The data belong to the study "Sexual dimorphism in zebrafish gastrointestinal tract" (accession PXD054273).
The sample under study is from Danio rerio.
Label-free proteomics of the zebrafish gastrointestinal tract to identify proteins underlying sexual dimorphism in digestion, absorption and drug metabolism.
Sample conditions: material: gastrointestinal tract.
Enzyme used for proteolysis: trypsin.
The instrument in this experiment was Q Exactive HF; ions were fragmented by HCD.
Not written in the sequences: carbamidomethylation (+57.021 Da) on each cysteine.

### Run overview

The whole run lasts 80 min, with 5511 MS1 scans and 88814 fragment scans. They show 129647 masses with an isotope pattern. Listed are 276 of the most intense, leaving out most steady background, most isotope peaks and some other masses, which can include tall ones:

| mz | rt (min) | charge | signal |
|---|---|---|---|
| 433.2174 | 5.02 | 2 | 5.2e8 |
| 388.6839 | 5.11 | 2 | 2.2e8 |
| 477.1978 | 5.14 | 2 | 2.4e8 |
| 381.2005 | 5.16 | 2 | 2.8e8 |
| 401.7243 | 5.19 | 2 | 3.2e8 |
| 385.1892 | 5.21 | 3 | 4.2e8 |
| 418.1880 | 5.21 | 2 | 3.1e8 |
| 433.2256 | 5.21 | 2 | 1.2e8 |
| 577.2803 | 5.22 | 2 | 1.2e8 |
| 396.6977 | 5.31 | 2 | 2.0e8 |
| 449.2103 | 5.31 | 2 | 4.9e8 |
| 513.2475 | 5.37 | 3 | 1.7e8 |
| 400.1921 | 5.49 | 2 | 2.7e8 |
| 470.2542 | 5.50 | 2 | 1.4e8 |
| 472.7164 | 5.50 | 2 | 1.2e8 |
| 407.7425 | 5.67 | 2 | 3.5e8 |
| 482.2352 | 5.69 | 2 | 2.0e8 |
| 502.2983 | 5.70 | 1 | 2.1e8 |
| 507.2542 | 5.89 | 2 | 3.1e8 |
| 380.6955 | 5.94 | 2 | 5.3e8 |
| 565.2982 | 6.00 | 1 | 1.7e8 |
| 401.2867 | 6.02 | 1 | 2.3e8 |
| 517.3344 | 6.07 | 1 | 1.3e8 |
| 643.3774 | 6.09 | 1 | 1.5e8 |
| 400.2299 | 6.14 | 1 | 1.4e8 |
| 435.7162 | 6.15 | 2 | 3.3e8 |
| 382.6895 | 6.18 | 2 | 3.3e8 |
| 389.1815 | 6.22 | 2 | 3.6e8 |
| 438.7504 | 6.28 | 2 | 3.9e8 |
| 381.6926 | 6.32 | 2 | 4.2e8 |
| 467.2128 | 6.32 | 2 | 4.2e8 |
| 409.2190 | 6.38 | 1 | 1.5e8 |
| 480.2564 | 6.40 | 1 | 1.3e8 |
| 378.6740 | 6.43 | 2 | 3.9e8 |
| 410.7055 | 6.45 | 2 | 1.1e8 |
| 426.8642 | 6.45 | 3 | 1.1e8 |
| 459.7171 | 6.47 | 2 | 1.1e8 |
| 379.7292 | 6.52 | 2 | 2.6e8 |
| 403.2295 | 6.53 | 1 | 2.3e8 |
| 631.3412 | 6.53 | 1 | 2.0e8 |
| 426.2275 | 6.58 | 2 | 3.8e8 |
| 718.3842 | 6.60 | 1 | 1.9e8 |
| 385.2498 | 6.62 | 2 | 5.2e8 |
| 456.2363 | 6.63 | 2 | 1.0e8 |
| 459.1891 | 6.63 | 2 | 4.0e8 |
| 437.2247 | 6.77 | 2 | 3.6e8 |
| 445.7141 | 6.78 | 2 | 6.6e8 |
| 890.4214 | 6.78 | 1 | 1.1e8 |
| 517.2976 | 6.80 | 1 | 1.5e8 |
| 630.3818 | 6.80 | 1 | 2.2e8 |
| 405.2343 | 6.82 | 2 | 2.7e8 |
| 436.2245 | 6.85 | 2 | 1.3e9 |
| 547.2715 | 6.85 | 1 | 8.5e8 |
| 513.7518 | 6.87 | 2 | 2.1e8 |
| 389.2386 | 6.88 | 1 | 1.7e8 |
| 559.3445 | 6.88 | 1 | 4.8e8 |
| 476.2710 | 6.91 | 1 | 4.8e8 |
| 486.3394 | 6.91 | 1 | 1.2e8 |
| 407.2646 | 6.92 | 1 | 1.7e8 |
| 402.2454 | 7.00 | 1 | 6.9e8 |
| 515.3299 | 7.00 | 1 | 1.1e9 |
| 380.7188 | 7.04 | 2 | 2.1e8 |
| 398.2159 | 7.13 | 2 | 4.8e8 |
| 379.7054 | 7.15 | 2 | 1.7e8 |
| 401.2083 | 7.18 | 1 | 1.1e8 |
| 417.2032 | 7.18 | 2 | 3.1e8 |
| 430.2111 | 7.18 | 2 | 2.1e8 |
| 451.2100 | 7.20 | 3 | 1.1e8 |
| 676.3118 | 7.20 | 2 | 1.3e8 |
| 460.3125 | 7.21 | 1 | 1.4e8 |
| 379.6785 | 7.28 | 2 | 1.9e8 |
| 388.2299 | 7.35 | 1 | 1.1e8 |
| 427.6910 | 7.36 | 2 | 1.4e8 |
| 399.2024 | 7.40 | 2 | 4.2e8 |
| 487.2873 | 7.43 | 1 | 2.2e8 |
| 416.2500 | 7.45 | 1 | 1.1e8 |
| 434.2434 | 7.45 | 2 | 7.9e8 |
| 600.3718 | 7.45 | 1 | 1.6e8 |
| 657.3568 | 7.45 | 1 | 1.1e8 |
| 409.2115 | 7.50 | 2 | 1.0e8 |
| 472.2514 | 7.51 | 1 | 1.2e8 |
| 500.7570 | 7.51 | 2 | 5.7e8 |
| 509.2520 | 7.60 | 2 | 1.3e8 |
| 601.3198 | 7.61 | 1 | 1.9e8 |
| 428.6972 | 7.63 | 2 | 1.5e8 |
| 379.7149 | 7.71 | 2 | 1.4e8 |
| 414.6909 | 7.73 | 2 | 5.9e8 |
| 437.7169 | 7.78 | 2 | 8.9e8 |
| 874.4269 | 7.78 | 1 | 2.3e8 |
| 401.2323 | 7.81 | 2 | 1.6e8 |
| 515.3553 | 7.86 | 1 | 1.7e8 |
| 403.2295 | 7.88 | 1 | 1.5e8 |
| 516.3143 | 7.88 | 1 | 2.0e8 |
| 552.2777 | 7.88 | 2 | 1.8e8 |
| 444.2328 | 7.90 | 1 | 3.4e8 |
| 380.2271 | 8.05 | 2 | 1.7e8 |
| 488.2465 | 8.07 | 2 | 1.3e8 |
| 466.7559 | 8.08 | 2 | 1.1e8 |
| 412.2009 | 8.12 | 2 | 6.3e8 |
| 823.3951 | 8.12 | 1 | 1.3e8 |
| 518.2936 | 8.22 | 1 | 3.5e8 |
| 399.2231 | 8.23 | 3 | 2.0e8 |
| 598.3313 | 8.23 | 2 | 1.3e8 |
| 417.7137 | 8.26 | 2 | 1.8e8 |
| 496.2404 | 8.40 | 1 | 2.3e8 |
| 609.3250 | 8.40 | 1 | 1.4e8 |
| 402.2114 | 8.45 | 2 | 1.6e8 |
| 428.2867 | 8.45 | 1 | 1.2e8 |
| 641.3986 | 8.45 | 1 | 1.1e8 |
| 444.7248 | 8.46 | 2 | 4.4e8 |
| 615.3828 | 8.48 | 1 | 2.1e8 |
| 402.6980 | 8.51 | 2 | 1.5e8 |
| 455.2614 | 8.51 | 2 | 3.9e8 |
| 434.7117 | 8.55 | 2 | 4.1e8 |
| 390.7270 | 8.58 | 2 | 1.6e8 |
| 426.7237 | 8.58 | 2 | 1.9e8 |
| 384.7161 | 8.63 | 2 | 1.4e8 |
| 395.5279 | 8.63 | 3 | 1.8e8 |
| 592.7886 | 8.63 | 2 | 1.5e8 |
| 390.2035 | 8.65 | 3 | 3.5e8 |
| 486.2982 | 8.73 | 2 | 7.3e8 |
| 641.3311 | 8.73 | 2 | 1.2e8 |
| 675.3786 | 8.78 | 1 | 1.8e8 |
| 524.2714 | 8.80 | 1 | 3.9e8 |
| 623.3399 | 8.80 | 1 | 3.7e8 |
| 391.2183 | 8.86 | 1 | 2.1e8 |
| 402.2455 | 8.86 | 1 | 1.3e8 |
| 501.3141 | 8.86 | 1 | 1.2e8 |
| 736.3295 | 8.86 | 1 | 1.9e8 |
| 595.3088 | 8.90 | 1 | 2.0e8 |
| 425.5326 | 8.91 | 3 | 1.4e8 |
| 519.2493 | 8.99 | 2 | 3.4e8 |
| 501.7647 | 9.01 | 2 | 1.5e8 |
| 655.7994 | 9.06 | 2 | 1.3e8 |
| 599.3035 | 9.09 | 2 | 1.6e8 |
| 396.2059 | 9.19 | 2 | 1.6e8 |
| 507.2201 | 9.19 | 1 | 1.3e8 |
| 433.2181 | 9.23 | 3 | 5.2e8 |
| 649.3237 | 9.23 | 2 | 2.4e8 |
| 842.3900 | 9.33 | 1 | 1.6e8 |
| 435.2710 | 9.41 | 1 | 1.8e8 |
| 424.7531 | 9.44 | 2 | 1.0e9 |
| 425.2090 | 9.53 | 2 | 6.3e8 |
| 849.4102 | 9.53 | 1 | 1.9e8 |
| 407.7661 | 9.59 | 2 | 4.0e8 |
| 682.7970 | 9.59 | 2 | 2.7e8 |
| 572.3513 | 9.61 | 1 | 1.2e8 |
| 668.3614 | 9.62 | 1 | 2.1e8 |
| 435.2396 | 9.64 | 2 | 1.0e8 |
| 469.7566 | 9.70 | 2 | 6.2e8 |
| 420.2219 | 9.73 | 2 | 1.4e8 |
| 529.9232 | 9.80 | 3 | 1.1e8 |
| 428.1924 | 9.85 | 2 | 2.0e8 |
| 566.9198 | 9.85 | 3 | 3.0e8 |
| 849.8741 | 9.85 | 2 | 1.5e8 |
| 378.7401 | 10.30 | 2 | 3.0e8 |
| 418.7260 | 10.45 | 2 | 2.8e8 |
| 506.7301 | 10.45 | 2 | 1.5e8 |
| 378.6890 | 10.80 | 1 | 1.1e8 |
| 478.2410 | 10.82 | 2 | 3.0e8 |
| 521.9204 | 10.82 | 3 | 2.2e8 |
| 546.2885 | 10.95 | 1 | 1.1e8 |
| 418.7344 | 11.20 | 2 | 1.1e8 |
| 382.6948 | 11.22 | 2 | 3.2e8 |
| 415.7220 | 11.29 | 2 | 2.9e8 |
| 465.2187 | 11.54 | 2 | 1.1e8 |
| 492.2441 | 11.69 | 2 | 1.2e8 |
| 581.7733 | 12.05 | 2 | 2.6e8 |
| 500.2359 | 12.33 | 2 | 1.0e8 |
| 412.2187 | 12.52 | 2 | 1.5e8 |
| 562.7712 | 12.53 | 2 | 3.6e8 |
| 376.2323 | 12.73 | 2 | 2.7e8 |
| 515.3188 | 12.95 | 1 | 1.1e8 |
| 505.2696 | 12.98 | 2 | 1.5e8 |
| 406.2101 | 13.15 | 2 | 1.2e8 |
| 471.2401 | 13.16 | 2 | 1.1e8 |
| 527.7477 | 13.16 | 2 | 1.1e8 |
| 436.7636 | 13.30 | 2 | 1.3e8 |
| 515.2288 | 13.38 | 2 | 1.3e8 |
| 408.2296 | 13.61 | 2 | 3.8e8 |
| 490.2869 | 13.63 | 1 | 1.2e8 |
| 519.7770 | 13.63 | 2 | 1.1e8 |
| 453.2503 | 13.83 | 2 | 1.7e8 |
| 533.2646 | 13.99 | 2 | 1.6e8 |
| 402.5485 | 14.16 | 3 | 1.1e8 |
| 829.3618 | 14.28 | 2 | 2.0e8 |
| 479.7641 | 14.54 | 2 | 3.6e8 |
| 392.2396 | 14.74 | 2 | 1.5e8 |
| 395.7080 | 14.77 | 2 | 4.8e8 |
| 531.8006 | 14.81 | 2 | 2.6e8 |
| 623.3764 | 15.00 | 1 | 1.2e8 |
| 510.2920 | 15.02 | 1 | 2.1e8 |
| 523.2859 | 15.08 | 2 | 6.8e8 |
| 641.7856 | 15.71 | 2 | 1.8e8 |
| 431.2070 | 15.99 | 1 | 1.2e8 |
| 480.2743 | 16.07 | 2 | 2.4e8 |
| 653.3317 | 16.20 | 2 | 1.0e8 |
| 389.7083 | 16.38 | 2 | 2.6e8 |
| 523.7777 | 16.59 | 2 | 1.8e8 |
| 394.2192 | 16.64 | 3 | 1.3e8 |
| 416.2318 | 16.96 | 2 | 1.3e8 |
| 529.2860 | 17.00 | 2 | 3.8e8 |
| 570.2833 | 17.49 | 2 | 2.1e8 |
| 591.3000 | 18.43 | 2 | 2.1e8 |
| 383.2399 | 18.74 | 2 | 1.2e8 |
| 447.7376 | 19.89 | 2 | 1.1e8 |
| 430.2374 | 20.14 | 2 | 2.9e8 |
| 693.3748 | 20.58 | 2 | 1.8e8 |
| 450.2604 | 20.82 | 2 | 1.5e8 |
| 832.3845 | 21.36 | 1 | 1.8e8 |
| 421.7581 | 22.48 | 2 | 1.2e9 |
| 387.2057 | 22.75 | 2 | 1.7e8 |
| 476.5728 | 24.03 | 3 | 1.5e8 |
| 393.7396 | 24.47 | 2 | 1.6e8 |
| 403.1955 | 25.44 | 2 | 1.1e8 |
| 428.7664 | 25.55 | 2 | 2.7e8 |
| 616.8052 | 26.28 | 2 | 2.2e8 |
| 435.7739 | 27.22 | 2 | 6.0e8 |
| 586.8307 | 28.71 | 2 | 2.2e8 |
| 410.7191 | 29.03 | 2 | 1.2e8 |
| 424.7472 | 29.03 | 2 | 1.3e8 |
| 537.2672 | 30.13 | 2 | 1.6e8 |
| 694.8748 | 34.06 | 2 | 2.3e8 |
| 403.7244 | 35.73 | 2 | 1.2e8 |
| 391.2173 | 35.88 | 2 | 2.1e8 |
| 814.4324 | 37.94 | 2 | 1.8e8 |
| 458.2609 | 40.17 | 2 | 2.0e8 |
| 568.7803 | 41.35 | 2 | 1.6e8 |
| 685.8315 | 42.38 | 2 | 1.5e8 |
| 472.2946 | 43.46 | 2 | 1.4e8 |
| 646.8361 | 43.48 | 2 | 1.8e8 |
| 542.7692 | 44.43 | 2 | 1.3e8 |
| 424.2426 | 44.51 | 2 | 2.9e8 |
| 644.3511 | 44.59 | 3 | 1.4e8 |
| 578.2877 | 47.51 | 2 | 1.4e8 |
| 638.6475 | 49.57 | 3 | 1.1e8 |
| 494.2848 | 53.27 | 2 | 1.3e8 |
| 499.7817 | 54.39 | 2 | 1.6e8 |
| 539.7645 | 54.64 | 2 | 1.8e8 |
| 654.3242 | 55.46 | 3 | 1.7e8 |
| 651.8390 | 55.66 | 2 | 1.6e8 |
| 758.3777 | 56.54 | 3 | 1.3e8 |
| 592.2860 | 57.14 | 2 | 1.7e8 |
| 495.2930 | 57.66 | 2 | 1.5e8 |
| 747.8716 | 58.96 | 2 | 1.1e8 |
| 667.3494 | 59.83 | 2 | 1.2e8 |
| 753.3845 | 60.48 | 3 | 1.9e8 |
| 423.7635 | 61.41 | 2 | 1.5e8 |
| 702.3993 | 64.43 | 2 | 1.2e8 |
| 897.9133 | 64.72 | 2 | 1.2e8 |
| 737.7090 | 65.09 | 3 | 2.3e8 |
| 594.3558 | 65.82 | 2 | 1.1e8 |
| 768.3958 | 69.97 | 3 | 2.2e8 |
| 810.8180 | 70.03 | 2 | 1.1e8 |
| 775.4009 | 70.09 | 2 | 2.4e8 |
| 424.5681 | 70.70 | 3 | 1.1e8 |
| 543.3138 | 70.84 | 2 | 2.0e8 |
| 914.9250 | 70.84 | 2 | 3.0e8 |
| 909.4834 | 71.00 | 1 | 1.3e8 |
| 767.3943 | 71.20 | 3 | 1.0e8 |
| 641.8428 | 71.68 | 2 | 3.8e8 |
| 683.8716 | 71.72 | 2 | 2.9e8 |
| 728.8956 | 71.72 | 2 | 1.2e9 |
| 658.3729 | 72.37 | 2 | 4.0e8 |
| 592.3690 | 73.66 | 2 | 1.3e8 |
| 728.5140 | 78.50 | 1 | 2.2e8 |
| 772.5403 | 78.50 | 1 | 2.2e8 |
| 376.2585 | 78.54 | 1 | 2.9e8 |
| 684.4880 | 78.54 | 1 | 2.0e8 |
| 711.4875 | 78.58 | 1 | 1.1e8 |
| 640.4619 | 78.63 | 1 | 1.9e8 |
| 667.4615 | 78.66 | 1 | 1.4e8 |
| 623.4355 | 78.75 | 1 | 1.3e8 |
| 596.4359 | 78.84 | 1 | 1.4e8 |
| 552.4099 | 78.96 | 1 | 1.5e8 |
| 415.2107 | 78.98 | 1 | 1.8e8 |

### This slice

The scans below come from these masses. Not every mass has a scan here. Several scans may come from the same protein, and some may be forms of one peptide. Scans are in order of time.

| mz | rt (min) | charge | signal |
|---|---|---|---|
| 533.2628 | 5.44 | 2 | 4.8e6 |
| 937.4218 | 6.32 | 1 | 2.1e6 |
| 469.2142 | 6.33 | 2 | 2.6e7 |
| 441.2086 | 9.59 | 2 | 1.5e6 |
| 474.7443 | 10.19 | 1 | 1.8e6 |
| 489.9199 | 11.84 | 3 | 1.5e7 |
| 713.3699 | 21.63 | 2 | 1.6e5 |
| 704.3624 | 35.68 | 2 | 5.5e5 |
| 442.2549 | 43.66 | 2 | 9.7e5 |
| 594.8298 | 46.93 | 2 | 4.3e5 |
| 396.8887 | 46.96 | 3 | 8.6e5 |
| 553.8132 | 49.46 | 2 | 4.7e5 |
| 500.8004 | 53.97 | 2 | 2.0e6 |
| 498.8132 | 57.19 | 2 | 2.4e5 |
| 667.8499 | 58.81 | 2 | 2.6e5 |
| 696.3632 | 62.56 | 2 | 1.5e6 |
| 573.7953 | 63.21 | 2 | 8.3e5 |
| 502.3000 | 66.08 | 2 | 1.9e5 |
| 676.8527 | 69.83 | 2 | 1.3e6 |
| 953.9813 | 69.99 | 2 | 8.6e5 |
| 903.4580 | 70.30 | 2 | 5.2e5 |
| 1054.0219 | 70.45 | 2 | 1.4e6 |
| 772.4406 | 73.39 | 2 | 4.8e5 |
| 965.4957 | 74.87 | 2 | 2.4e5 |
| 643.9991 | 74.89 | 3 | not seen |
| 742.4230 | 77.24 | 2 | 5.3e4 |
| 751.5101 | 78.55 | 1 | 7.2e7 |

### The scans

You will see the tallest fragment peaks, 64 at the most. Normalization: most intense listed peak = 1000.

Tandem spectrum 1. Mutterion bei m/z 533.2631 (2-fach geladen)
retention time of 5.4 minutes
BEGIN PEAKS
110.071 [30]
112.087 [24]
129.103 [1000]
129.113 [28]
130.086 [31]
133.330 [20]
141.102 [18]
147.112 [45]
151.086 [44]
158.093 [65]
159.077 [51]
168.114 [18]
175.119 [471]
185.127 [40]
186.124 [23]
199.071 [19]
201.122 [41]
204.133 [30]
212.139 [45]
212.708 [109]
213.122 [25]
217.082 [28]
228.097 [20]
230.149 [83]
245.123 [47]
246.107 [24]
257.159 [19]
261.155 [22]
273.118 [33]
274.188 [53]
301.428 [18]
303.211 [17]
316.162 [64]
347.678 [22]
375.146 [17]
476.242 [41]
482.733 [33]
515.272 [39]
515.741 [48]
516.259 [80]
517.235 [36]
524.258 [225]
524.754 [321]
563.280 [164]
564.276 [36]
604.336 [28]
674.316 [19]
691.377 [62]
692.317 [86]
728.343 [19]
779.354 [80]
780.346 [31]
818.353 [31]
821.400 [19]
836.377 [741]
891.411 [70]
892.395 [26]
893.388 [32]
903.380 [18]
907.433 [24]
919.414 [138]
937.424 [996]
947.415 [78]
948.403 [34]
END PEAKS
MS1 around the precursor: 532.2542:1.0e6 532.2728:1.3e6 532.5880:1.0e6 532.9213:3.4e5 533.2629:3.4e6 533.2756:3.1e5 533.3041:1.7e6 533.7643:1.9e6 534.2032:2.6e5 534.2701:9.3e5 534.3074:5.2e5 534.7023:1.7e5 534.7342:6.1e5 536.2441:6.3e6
Possible identities:
* KTGSESSVDR | confident, 99%
Assigned peaks: imm. R-17 (112.087) | imm. R (129.113) | y1-17 (158.093) | internal TG (159.077) | y1 (175.119) | internal SE-18 (199.071) | b2-18 (212.139) | b2-17 (213.122) | internal SE (217.082) | internal TGS-18 (228.097) | b2 (230.149) | internal TGS (246.107) | y2-17 (273.118) | p-18^2+ (524.258) | p-17^2+ (524.754) | y5 (563.280) | y6-18 (674.316) | y6 (692.317) | y7 (779.354) | y8 (836.377) | b9 (891.411) | y9-18 (919.414) | y9 (937.424)

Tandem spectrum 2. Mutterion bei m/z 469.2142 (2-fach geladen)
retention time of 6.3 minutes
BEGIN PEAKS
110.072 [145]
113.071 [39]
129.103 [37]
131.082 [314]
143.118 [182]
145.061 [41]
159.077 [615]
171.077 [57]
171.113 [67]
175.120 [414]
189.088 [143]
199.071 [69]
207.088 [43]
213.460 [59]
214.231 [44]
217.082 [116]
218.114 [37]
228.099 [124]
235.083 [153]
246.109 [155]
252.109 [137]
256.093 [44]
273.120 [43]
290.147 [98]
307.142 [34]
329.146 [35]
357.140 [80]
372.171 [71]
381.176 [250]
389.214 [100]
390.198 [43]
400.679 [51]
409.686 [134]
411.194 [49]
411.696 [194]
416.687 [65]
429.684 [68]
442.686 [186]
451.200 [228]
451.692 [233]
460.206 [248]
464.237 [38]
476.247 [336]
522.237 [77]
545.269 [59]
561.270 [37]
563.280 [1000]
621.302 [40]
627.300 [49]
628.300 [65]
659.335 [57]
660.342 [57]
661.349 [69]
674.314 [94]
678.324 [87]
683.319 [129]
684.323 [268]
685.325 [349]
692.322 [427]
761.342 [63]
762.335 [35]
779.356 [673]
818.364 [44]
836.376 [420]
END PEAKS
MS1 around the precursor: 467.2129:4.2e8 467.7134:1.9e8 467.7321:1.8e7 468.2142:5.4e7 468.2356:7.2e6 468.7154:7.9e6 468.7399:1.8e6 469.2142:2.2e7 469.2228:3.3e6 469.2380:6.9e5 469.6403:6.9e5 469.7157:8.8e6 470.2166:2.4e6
Compared with scan 1, the neutral mass is about 128.10 Da lighter. Recurring here: scan 1's y1, y5, y6, y7 and y8.
Possible identities:
* TGSESSVDR | confident, 99%
Assigned peaks: a2 (131.082) | internal GS (145.061) | b2 (159.077) | y1 (175.120) | internal SE-28 (189.088) | internal SE-18 (199.071) | internal SE (217.082) | a3 (218.114) | b3-18 (228.099) | b3 (246.109) | y2-17 (273.120) | y2 (290.147) | b4-18 (357.140) | y7-18^2+ (381.176) | y3 (389.214) | y8-18^2+ (409.686) | p-18^2+ (460.206) | y4 (476.247) | y5-18 (545.269) | y5 (563.280) | y6-18 (674.314) | y6 (692.322) | y7-18 (761.342) | y7-17 (762.335) | y7 (779.356) | y8-18 (818.364) | y8 (836.376)

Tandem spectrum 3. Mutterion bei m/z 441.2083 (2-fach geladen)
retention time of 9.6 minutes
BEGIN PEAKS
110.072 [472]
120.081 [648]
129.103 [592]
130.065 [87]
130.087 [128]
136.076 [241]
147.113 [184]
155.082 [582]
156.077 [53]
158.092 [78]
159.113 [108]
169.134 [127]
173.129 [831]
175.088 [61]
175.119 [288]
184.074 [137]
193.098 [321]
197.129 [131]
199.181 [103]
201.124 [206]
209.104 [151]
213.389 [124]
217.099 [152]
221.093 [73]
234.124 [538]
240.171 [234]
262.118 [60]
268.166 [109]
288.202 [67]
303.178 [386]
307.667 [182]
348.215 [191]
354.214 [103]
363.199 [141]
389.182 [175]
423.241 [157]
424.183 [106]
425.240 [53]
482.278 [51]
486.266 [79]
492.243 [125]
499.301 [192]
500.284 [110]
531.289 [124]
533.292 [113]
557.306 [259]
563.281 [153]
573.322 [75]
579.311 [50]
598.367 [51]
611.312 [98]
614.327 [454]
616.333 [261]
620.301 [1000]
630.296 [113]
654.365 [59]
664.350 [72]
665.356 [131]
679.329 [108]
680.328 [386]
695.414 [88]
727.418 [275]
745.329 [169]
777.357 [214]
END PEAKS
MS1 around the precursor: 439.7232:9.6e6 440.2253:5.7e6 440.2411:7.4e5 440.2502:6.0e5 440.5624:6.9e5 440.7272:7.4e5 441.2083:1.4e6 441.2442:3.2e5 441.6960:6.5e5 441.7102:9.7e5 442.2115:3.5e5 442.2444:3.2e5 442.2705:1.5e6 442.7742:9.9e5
Possible identities:
* NFGAESTR | confident, 99%
Assigned peaks: imm. F (120.081) | y1-17 (158.092) | y1 (175.119) | a2 (234.124) | b2 (262.118) | y3 (363.199) | y4 (492.243) | y5 (563.281) | y6 (620.301)

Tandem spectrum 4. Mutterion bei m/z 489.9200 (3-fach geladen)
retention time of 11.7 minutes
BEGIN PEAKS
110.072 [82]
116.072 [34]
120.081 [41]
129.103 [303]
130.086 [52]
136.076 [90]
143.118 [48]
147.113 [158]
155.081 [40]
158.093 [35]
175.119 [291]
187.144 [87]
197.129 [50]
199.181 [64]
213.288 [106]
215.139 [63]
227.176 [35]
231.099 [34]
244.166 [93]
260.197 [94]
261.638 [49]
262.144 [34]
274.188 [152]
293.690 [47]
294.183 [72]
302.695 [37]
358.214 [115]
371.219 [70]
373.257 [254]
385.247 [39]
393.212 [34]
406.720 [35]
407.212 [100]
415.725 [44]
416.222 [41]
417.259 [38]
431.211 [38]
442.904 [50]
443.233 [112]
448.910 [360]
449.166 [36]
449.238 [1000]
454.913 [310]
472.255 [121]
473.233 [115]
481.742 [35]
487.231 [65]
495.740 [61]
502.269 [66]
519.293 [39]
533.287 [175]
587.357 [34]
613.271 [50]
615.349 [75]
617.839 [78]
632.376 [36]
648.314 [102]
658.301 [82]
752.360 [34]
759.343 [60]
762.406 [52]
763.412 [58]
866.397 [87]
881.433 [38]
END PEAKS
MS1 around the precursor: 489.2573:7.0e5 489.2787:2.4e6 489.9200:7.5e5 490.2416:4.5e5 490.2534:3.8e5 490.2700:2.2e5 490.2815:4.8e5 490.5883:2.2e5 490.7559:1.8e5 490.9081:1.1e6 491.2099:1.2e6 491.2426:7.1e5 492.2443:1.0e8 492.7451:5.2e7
Possible identities: no reliable match

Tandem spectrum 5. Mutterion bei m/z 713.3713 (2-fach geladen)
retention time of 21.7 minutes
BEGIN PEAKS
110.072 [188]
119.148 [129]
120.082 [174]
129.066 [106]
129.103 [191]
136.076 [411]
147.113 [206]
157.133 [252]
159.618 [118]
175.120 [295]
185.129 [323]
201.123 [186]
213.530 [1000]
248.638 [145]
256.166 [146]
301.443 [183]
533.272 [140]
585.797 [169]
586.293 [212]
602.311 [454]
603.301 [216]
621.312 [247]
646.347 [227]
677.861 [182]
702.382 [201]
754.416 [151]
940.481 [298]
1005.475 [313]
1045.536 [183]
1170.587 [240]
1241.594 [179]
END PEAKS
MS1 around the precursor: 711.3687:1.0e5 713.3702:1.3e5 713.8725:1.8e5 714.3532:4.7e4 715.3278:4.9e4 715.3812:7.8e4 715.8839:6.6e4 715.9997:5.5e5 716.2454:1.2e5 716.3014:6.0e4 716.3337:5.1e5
Possible identities:
* ALATEGEHVTIER | fairly confident, 90%
Assigned peaks: imm. H (110.072) | a2 (157.133) | y1 (175.120) | b2 (185.129) | b3 (256.166) | y10^2+ (585.797) | y10^2+ isotope (586.293) | y11^2+ (621.312) | y12^2+ (677.861) | y6 (754.416) | y8 (940.481) | y10 (1170.587) | y11 (1241.594)

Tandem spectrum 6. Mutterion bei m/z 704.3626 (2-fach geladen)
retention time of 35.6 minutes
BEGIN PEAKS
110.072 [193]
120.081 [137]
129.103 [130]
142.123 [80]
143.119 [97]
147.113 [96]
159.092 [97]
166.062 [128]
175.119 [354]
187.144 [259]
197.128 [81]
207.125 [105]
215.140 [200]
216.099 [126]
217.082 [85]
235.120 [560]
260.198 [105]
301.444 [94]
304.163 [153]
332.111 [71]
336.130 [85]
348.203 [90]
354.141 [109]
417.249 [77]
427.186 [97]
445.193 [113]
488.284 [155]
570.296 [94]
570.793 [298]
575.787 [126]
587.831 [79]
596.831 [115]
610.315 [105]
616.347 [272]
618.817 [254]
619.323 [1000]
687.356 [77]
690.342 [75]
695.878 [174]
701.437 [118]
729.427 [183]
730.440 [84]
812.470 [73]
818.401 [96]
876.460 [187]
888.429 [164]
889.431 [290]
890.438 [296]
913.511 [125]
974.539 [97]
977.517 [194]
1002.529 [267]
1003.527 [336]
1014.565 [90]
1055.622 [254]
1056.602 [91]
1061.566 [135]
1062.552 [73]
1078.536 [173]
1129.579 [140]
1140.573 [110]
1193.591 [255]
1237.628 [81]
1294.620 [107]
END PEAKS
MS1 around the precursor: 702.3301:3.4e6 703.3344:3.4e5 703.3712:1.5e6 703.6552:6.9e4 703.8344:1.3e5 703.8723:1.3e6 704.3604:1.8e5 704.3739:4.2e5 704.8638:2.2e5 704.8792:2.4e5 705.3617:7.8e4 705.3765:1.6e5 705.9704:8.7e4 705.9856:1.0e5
Possible identities:
* ITDTTM[+15.9949]LQAIER | confident, 99%
Assigned peaks: y1 (175.119) | a2 (187.144) | b2-18 (197.128) | b2 (215.140) | y2 (304.163) | y3 (417.249) | y4 (488.284) | y5 (616.347) | y6 (729.427) | y7-64 (812.470) | y7 (876.460) | y8-64 (913.511) | y8 (977.517) | y9-64 (1014.565) | y9 (1078.536) | y10 (1193.591) | y11 (1294.620)

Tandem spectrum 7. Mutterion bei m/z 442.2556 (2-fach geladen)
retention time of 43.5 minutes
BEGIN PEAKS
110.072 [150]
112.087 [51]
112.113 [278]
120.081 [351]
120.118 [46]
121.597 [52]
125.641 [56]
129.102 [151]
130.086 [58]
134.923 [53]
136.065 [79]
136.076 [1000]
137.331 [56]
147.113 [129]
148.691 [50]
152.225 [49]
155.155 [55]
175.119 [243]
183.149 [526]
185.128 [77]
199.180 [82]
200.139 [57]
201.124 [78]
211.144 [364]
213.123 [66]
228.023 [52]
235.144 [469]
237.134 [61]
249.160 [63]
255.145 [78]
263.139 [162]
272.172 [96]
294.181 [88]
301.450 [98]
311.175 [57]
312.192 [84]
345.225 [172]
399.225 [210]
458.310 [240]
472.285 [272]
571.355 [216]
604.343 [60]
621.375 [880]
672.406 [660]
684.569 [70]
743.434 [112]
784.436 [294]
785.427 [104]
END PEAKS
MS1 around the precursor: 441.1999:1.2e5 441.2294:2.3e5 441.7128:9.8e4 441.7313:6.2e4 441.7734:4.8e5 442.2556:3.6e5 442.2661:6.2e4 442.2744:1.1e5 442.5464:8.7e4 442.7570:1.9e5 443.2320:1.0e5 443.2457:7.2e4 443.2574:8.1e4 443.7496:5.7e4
Possible identities:
* VYYIGLR | confident, 99%
Assigned peaks: imm. R-17 (112.087) | imm. Y (136.076) | y1 (175.119) | a2 (235.144) | b2 (263.139) | y3 (345.225) | y4 (458.310) | y5-17 (604.343) | y5 (621.375) | y6 (784.436)

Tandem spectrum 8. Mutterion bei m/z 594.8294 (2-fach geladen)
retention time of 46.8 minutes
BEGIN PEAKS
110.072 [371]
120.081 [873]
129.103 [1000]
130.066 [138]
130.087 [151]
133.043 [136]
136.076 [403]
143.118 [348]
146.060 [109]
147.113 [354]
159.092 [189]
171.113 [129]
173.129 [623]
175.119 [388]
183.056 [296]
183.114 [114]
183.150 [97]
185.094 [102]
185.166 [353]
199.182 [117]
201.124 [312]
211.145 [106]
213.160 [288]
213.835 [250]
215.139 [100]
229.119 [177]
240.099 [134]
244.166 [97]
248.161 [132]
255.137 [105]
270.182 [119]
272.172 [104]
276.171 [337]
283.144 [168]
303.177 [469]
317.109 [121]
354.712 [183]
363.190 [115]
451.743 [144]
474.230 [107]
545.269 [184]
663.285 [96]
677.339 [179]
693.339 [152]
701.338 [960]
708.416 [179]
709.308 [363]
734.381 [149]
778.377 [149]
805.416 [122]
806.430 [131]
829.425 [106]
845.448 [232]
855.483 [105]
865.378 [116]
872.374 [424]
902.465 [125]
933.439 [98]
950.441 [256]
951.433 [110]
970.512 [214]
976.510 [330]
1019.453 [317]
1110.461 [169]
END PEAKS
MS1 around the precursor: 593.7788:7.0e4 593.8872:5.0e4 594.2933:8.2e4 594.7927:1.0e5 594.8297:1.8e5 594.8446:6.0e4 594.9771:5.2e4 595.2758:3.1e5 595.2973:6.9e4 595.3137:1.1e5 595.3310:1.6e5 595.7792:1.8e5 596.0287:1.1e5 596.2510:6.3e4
Possible identities:
* LVFKPWDQR | fairly confident, 95%
Assigned peaks: imm. F (120.081) | imm. W (159.092) | y1 (175.119) | a2 (185.166) | b2 (213.160) | y2 (303.177) | y5 (701.338) | y6 (829.425) | y7 (976.510)

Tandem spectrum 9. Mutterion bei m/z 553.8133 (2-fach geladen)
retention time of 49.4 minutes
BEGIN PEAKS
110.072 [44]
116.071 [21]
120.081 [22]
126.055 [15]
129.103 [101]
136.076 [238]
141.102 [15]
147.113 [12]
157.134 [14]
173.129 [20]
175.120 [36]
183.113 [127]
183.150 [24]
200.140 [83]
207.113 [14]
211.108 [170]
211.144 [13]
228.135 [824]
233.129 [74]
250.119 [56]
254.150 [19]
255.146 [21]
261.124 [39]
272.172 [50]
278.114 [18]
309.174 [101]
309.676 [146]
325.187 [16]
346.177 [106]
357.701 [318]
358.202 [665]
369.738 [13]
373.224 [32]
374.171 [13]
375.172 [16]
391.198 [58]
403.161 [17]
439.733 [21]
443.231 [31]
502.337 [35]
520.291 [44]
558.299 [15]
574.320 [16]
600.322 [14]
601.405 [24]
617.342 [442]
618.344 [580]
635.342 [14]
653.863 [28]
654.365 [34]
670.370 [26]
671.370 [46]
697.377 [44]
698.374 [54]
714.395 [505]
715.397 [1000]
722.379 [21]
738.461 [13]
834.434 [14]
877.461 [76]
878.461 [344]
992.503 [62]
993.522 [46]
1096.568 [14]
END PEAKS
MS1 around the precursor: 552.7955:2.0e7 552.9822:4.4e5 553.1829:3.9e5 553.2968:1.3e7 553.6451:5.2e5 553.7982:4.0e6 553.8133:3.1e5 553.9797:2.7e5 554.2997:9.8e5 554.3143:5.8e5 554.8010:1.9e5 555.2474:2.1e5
Possible identities:
* ISALSFGQVGK | leaning, 70%
Assigned peaks: imm. F (120.081) | y1-18 (129.103) | y1 (147.113) | a2 (173.129) | b2-18 (183.113) | b3-18 (254.150) | y6 (635.342) | y7 (722.379) | y10 (993.522)
Looks chimeric with: LNYPPFTPR (2+, m/z 552.80): y1 (175.120) | b2 (228.135) | y2 (272.172) | b3 (391.198) | y4 (520.291) | y5 (617.342) | y6 (714.395) | y7 (877.461)

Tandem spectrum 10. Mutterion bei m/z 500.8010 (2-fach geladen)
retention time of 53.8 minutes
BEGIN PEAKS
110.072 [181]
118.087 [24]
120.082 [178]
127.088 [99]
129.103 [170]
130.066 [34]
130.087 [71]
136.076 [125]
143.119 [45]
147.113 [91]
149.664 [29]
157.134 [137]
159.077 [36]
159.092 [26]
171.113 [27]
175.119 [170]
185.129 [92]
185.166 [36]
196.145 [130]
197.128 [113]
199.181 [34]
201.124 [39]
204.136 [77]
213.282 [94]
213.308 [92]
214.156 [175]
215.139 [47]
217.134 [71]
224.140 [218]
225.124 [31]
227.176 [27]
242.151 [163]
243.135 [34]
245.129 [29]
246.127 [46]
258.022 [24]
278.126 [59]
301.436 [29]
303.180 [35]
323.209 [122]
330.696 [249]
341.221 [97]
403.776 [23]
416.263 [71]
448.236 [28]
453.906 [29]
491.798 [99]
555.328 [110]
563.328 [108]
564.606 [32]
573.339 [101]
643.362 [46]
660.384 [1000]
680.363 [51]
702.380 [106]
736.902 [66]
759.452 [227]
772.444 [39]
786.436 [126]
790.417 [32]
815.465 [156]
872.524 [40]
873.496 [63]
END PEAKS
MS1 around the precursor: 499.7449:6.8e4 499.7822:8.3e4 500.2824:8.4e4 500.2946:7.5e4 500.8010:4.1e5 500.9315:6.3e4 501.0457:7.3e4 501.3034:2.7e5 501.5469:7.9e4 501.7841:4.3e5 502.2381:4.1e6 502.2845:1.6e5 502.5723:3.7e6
Possible identities:
* QLVPFIQR | confident, 99%
Assigned peaks: imm. F (120.082) | y1 (175.119) | internal VP (197.128) | a2 (214.156) | internal PF-28 (217.134) | b2-18 (224.140) | b2-17 (225.124) | b2 (242.151) | internal PF (245.129) | y2 (303.180) | b3-18 (323.209) | y5^2+ (330.696) | b3 (341.221) | y3 (416.263) | p-18^2+ (491.798) | y4 (563.328) | y5-17 (643.362) | y5 (660.384) | y6 (759.452)

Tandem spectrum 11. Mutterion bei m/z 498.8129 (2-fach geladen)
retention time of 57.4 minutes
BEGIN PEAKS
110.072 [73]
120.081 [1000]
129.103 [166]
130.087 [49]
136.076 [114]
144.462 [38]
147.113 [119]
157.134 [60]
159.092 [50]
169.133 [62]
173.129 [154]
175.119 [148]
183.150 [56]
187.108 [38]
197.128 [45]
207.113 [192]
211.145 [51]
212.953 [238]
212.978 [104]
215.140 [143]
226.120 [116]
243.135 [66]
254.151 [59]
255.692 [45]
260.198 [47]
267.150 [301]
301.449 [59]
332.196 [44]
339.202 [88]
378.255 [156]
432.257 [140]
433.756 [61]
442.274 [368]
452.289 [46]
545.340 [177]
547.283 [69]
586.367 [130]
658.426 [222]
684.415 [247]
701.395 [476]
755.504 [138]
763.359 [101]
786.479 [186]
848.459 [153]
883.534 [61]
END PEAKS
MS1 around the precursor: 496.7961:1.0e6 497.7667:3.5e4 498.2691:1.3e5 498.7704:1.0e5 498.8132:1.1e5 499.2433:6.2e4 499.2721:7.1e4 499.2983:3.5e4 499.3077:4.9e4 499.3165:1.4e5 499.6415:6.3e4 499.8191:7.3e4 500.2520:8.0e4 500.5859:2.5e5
Possible identities:
* LPQLIGLSR | confident, 99%
Assigned peaks: y1 (175.119) | a2 (183.150) | b2 (211.145) | b3 (339.202) | y4 (432.257) | y8-17^2+ (433.756) | y8^2+ (442.274) | b4 (452.289) | y5 (545.340) | y6 (658.426) | y7 (786.479) | y8 (883.534)

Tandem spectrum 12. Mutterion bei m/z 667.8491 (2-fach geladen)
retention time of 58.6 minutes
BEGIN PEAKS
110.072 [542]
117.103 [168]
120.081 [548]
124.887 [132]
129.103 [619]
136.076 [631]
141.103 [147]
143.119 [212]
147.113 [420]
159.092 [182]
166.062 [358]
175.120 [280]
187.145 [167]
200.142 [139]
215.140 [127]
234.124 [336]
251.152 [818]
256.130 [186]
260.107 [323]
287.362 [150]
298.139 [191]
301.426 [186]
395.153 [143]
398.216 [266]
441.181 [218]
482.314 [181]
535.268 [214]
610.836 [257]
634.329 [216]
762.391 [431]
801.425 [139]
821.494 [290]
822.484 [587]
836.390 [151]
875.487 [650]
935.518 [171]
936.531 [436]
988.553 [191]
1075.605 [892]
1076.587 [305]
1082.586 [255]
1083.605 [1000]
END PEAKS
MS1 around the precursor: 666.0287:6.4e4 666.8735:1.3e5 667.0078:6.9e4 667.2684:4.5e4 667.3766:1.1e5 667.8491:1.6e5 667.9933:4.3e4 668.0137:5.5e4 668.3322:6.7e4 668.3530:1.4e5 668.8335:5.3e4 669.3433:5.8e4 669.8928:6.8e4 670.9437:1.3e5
Possible identities:
* VCSLLQVCSLR | confident, 99%
Assigned peaks: y1 (175.120) | b2 (260.107) | y4 (535.268) | y5 (634.329) | y6 (762.391) | y7 (875.487) | y8 (988.553) | y9 (1075.605)

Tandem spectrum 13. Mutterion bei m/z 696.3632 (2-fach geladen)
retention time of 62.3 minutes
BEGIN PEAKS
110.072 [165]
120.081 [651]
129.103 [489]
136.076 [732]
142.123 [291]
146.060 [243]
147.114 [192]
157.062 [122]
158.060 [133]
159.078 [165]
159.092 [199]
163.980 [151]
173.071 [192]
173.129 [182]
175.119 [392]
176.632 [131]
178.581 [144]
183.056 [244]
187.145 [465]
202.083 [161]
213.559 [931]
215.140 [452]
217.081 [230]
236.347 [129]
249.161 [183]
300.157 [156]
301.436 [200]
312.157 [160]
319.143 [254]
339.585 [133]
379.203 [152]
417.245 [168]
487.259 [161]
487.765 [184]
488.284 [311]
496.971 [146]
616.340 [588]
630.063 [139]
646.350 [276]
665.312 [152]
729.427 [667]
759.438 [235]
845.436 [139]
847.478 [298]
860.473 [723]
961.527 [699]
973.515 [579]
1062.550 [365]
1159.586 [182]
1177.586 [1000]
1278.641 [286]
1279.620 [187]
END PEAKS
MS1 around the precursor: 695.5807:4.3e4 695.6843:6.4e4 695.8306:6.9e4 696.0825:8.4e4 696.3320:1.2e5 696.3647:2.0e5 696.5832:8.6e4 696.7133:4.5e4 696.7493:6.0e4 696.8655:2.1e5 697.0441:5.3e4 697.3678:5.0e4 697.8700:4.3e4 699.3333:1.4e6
Relative to scan 6, the neutral mass is about 16.00 Da lighter. Recurring here: scan 6's b2, y1, y3, y4, y5 and y6. Shifted by that mass: that scan's y7 to 860.473, y8 to 961.527, y9 to 1062.550, y10 to 1177.586, y11 to 1278.641.
Possible identities:
* ITDTTMLQAIER | confident, 99%
Assigned peaks: y1 (175.119) | a2 (187.145) | b2 (215.140) | internal TD (217.081) | b3-18 (312.157) | y3 (417.245) | y4 (488.284) | y5 (616.340) | y6 (729.427) | y7 (860.473) | y8 (961.527) | y9 (1062.550) | y10-18 (1159.586) | y10 (1177.586) | y11 (1278.641)

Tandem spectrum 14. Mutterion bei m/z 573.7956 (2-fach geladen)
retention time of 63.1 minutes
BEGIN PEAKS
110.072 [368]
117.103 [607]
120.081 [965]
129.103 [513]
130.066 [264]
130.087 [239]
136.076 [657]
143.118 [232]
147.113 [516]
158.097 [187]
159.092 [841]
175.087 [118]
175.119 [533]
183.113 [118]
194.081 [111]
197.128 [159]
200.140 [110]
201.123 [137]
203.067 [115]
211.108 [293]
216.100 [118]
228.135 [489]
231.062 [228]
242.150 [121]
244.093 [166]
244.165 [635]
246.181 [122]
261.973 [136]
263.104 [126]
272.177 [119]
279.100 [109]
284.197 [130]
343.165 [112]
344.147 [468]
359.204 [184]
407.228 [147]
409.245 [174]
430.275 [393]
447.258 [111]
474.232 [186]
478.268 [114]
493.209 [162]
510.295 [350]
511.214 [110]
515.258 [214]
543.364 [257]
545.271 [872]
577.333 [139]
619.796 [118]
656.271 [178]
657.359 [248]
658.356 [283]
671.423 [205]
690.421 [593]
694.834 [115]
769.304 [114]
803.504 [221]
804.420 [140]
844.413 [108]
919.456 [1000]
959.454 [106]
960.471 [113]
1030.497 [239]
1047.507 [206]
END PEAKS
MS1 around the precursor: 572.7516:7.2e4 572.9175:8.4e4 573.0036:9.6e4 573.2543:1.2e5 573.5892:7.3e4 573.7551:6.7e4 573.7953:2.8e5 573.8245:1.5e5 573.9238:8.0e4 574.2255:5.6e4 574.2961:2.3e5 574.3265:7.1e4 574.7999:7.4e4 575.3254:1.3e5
Possible identities:
* VQDFFTYVK | confident, 99%
Assigned peaks: imm. F (120.081) | y1-18 (129.103) | y1-17 (130.087) | imm. Y (136.076) | y1 (147.113) | a2 (200.140) | b2-17 (211.108) | b2 (228.135) | y2 (246.181) | b3 (343.165) | y3 (409.245) | y4 (510.295) | y8-18^2+ (515.258) | y5 (657.359) | y6 (804.420) | y7 (919.456) | y8-17 (1030.497) | y8 (1047.507)

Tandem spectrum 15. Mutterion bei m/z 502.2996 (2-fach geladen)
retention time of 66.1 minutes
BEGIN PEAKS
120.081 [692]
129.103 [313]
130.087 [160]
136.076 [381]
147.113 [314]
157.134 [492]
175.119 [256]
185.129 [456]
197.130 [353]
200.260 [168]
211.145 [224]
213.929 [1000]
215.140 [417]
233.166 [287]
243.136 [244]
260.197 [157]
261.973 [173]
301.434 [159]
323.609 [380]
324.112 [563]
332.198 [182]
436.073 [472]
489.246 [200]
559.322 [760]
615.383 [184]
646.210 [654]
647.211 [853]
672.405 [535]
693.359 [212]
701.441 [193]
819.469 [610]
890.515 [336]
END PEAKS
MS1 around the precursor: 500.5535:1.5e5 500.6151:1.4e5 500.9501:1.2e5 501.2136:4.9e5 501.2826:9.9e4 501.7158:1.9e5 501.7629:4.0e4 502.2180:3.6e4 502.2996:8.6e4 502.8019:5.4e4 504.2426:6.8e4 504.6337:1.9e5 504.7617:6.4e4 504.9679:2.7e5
Possible identities:
* LAFIEAALR | fairly confident, 90%
Assigned peaks: imm. F (120.081) | a2 (157.134) | y1 (175.119) | b2 (185.129) | b3 (332.198) | y5 (559.322) | y6 (672.405) | y7 (819.469) | y8 (890.515)

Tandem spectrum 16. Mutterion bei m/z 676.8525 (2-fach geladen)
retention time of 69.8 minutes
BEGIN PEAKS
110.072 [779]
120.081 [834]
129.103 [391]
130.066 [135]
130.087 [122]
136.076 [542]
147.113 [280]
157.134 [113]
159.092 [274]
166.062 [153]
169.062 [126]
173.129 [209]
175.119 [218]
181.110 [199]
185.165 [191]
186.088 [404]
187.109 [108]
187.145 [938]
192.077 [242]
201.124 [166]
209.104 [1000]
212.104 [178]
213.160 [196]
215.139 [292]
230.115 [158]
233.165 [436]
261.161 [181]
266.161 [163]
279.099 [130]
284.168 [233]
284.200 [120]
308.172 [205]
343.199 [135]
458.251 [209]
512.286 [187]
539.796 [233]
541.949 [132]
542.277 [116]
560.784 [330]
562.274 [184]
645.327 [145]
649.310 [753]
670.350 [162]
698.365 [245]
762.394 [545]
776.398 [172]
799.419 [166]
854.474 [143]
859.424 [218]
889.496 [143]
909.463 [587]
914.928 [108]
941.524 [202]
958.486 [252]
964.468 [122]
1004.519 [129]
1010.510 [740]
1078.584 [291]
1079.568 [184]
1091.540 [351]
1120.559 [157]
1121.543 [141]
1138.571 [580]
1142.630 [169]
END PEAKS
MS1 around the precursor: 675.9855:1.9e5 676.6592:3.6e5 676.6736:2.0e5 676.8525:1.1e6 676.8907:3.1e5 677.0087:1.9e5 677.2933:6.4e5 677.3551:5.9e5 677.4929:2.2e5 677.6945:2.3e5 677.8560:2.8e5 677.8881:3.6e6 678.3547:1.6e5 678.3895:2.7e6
Possible identities:
* TIQTFLSCINR | confident, 99%
Assigned peaks: imm. F (120.081) | y1 (175.119) | a2 (187.145) | b2 (215.139) | b3 (343.199) | y9-18^2+ (560.784) | y4 (562.274) | y5 (649.310) | y6 (762.394) | y7 (909.463) | y8 (1010.510) | y9-18 (1120.559) | y9-17 (1121.543) | y9 (1138.571)

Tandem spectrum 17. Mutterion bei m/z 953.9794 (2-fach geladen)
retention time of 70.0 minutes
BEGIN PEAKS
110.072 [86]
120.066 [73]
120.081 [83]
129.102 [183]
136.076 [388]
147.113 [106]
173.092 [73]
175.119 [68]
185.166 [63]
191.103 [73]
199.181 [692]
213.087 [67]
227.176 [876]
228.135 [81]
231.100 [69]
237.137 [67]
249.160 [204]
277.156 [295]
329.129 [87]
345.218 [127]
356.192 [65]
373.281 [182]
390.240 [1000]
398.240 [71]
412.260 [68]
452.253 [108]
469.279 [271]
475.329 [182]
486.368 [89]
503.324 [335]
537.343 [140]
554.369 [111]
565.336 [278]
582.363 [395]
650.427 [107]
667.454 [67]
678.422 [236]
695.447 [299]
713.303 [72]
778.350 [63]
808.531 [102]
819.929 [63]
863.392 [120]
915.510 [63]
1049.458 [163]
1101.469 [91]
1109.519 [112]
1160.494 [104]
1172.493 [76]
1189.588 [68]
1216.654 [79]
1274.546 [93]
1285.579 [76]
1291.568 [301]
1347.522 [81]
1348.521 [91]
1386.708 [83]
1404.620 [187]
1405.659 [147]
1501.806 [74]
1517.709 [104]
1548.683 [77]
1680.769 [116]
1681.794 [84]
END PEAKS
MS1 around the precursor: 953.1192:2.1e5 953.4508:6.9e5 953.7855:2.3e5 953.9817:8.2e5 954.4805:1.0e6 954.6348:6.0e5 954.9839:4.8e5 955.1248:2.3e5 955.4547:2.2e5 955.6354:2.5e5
Possible identities:
* IIYLLNQGEHFGTTEAT | confident, 99%
Assigned peaks: imm. H (110.072) | y1 (120.066) | imm. F (120.081) | imm. Y (136.076) | y2-18 (173.092) | y2 (191.103) | a2 (199.181) | internal TE-18 (213.087) | b2 (227.176) | internal LN (228.135) | internal TE (231.100) | internal IY-28 (249.160) | internal IY (277.156) | internal LNQ (356.192) | b3 (390.240) | internal LLNQ (469.279) | a4 (475.329) | b4 (503.324) | y8 (863.392) | y10 (1049.458) | y11-17 (1160.494) | y12-17 (1274.546) | y12 (1291.568) | y14 (1517.709) | y15 (1680.769)

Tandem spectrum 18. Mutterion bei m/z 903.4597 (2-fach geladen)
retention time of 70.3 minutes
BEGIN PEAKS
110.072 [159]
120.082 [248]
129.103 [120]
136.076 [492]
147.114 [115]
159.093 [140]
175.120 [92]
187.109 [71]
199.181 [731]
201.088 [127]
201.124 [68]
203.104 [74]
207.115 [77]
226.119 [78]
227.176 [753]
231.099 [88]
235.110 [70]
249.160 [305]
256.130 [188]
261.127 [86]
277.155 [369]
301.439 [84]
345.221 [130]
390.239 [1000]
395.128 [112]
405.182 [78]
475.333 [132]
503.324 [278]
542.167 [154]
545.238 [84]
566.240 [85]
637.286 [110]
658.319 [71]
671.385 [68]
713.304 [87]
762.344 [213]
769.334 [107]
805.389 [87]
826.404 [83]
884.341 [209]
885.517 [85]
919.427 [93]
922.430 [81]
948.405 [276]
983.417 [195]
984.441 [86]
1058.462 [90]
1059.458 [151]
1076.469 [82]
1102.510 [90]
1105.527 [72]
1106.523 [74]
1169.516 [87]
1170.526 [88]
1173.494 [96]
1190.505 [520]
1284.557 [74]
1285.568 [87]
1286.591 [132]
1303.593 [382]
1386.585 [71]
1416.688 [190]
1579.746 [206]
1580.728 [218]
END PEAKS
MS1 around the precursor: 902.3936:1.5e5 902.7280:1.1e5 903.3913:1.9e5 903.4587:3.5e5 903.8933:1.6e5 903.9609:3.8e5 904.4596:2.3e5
Compared with scan 17, the neutral mass is about 101.04 Da lighter. The peaks in common include scan 17's b2, b3 and b4. Shifted by that mass: that scan's y8 to 762.344 (y7 here), y10 to 948.405 (y9 here), y12 to 1190.505 (y11 here), y14 to 1416.688 (y13 here), y15 to 1579.746 (y14 here).
Possible identities:
* IIYLLNQGEHFGTTEA | fairly confident, 90%
Assigned peaks: imm. H (110.072) | imm. F (120.082) | imm. Y (136.076) | a2 (199.181) | y2-18 (201.088) | internal TT (203.104) | b2 (227.176) | internal TE (231.099) | internal IY-28 (249.160) | internal IY (277.155) | b3 (390.239) | b4 (503.324) | y7 (762.344) | y9 (948.405) | y10-18 (1058.462) | y10 (1076.469) | y11-17 (1173.494) | y11 (1190.505) | y12-18 (1285.568) | y12 (1303.593) | y13 (1416.688) | y14 (1579.746)

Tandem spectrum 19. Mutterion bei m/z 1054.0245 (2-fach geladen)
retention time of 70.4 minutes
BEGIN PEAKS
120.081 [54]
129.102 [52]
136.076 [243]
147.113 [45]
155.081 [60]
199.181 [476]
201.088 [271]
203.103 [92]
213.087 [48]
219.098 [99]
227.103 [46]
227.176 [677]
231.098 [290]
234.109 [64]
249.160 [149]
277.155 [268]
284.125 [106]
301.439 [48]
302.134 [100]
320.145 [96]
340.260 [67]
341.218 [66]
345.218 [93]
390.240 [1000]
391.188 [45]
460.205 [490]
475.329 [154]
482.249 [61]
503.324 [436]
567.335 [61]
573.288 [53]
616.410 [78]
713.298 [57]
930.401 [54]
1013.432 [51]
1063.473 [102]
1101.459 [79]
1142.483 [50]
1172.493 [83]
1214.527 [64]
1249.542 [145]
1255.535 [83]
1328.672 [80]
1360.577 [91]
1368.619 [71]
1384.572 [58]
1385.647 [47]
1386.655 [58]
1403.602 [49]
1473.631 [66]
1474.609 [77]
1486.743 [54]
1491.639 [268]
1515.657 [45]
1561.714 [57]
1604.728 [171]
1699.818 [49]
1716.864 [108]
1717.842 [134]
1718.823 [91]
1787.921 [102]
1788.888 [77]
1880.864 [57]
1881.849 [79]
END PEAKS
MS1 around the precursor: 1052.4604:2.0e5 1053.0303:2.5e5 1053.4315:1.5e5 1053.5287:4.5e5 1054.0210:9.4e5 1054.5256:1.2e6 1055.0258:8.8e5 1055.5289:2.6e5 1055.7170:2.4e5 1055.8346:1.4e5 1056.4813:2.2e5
Compared with scan 17, this peptide measures about 200.09 Da heavier. Shared peaks include scan 17's b2, b3 and b4. Moved by the same mass: scan 17's y2 to 391.188 (y4 here), y8 to 1063.473 (y10 here), y10 to 1249.542 (y12 here), y12 to 1491.639 (y14 here), y15 to 1880.864 (y17 here).
Possible identities:
* IIYLLNQGEHFGTTEATEA | confident, 99%
Assigned peaks: imm. F (120.081) | imm. Y (136.076) | a2 (199.181) | y2-18 (201.088) | internal TT (203.103) | internal TE-18 (213.087) | y2 (219.098) | b2 (227.176) | internal TE (231.098) | internal IY-28 (249.160) | internal IY (277.155) | y3-18 (302.134) | y3 (320.145) | internal LLN (341.218) | b3 (390.240) | y4 (391.188) | a4 (475.329) | b4 (503.324) | b5 (616.410) | y10 (1063.473) | y12 (1249.542) | y13-17 (1360.577) | y14-18 (1473.631) | y14-17 (1474.609) | y14 (1491.639) | y15 (1604.728) | b15 (1716.864) | y17 (1880.864)

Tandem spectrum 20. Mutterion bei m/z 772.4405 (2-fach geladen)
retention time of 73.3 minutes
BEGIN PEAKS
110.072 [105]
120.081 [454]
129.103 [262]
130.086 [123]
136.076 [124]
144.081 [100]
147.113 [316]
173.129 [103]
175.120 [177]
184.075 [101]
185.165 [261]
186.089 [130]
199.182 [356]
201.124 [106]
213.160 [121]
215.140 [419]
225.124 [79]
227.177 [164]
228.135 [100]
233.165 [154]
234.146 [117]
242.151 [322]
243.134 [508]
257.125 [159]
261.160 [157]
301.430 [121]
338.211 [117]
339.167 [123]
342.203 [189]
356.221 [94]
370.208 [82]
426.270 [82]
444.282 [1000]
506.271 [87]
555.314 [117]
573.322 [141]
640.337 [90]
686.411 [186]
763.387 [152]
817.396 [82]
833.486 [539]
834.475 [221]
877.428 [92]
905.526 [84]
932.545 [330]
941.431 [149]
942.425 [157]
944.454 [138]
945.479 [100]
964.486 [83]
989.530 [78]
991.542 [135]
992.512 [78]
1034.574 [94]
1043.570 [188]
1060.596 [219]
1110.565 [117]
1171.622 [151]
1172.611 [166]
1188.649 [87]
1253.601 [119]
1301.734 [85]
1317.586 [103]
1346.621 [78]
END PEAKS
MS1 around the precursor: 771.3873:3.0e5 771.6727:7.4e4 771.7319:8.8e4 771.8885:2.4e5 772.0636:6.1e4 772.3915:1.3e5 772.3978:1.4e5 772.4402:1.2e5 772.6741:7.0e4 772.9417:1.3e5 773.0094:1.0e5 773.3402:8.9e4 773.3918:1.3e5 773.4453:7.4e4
Possible identities:
* ELLQQVFLEPLSK | confident, 99%
Assigned peaks: imm. F (120.081) | y1-18 (129.103) | y1-17 (130.086) | y1 (147.113) | internal LS-28 (173.129) | internal LL-28 (199.182) | internal LS (201.124) | a2 (215.140) | b2-18 (225.124) | internal LL (227.177) | internal QV (228.135) | internal FL-28 (233.165) | y2 (234.146) | internal LQ (242.151) | b2 (243.134) | internal QQ (257.125) | internal FL (261.160) | b3-18 (338.211) | b3 (356.221) | internal LQQ (370.208) | y4-18 (426.270) | y4 (444.282) | y5-18 (555.314) | y5 (573.322) | y6 (686.411) | y7 (833.486) | y8 (932.545) | y9-17 (1043.570) | y9 (1060.596) | y10-17 (1171.622) | y10 (1188.649) | y11 (1301.734)

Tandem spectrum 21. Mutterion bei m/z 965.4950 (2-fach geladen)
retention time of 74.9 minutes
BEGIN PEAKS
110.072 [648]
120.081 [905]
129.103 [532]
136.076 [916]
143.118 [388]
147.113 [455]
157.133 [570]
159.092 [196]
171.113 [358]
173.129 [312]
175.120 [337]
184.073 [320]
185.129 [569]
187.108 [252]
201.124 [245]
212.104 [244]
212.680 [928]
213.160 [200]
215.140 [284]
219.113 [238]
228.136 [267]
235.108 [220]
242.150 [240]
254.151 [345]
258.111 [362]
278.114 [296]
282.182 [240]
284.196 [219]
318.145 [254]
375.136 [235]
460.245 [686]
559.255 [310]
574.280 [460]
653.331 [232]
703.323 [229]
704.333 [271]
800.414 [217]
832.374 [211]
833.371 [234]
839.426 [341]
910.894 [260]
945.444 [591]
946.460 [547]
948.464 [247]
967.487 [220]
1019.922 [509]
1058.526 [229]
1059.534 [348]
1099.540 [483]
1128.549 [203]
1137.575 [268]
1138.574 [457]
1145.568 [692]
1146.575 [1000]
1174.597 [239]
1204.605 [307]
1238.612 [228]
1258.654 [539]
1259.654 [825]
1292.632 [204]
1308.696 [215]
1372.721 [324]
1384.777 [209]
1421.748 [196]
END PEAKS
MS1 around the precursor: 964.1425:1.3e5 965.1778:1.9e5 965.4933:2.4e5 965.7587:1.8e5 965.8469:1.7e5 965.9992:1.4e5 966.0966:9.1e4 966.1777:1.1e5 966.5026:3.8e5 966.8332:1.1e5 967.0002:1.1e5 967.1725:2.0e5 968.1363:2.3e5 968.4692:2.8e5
Possible identities:
* AIVDCIISIIEENPESK | confident, 99%
Assigned peaks: y1-18 (129.103) | y1 (147.113) | a2 (157.133) | b2 (185.129) | b3 (284.196) | internal VDC (375.136) | y4 (460.245) | b5 (559.255) | y5 (574.280) | y6 (703.323) | y7 (832.374) | y8 (945.444) | y9 (1058.526) | y10-17 (1128.549) | y10 (1145.568) | y11 (1258.654) | y11 isotope (1259.654)

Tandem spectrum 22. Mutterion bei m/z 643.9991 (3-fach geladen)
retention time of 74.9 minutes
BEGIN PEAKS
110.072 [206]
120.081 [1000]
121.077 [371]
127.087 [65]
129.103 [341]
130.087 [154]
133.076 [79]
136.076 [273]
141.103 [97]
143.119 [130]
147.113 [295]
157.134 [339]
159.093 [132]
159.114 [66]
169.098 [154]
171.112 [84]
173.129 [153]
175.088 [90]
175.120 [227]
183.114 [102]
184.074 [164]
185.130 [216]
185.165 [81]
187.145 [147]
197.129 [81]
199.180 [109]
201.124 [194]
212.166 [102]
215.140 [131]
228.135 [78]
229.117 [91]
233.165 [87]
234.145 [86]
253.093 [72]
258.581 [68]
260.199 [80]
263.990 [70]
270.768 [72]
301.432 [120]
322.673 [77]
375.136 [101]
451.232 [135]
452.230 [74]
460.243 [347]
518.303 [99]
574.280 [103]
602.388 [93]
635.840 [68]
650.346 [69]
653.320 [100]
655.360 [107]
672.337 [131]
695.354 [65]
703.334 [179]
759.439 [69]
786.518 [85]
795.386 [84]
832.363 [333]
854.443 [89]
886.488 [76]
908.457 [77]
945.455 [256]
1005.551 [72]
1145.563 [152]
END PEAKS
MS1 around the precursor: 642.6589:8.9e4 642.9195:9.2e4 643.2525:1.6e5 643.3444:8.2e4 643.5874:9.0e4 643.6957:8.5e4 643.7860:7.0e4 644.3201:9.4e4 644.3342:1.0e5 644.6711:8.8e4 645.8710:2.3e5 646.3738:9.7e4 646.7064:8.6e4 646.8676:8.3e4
Same neutral mass as scan 21, in a different charge state and at about the same time. The peaks in common include scan 21's b2, y1, y4, y5, y6, y7, y8 and y10.
Possible identities:
* AIVDCIISIIEENPESK | confident, 99%
Assigned peaks: y1-18 (129.103) | y1-17 (130.087) | y1 (147.113) | a2 (157.134) | b2 (185.130) | y2 (234.145) | internal VDC (375.136) | y4 (460.243) | y5 (574.280) | b6 (672.337) | y6 (703.334) | y7 (832.363) | b8-18 (854.443) | y8 (945.455) | y10 (1145.563)

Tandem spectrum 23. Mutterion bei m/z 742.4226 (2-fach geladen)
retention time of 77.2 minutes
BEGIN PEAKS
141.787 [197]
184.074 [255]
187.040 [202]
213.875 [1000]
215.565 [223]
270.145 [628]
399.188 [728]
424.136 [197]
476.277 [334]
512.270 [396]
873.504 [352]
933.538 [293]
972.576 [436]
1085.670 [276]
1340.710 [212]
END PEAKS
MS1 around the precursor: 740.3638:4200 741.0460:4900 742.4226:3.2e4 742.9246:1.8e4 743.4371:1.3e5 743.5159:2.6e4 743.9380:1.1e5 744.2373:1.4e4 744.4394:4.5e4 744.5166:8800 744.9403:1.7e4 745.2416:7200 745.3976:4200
Possible identities:
* TEIAPVATSKLPEK | doubtful, 25%
Assigned peaks: b5 (512.270) | y8 (873.504) | y9 (972.576)

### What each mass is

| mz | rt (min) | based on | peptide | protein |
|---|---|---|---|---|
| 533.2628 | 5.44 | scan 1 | KTGSESSVDR | copg2 |
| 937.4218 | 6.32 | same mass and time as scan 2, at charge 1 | TGSESSVDR | copg2 |
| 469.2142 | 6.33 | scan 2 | TGSESSVDR | copg2 |
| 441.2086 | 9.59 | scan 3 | NFGAESTR | pithd1 |
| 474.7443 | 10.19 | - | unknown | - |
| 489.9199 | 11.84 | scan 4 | unknown | - |
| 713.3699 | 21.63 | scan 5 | ALATEGEHVTIER | wu:fj29h11 |
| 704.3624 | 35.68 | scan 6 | ITDTTM[+15.9949]LQAIER | copg2 |
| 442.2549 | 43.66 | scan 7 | VYYIGLR | pithd1 |
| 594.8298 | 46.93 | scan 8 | LVFKPWDQR | pithd1 |
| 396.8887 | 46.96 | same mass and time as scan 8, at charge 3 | LVFKPWDQR | pithd1 |
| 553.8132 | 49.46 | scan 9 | ISALSFGQVGK (uncertain) | wu:fj29h11, if the peptide is right |
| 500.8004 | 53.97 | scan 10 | QLVPFIQR | wu:fj29h11 |
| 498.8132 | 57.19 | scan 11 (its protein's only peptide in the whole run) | LPQLIGLSR | Uncharacterized protein LOC449822 isoform 1 (A0A8M1N2N9) (rests on one peptide) |
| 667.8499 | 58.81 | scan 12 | VCSLLQVCSLR | wu:fj29h11 |
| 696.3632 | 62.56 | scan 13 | ITDTTMLQAIER | copg2 |
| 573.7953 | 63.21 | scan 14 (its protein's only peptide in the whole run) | VQDFFTYVK | slc7a7 (rests on one peptide) |
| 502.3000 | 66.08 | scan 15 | LAFIEAALR | wu:fj29h11 |
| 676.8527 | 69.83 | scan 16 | TIQTFLSCINR | wu:fj29h11 |
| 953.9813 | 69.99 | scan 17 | IIYLLNQGEHFGTTEAT | copg2 |
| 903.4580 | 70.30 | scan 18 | IIYLLNQGEHFGTTEA | copg2 |
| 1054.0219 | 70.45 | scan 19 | IIYLLNQGEHFGTTEATEA | copg2 |
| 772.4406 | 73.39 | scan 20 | ELLQQVFLEPLSK | wu:fj29h11 |
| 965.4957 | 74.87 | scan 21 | AIVDCIISIIEENPESK | copg2 |
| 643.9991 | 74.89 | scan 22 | AIVDCIISIIEENPESK | copg2 |
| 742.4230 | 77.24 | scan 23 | TEIAPVATSKLPEK (only a guess) | copg2, if the peptide is right |
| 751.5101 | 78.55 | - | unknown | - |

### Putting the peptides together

- Scans 1, 2, 6, 13, 17, 18, 19, 21 and 22: 7 peptides of Coatomer subunit gamma-2 (copg2, Q9PUE4). These scans cover residues 51-69, 131-142, 350-359 and 416-432 of its 873 residues. Scan 23 may belong here too.
- Scans 3, 7 and 8: 3 peptides of PITH domain-containing protein 1 (pithd1, Q6NYX8). These scans cover residues 52-60 and 158-172 of its 210 residues.
- Scans 5, 10, 12, 15, 16 and 20: 6 peptides of Wu:fj29h11 (wu:fj29h11, A0A0R4IS14). These scans cover residues 580-592, 597-607, 836-846, 994-1002, 1216-1228 and 2556-2563 of its 3065 residues. Scan 9 may belong here too.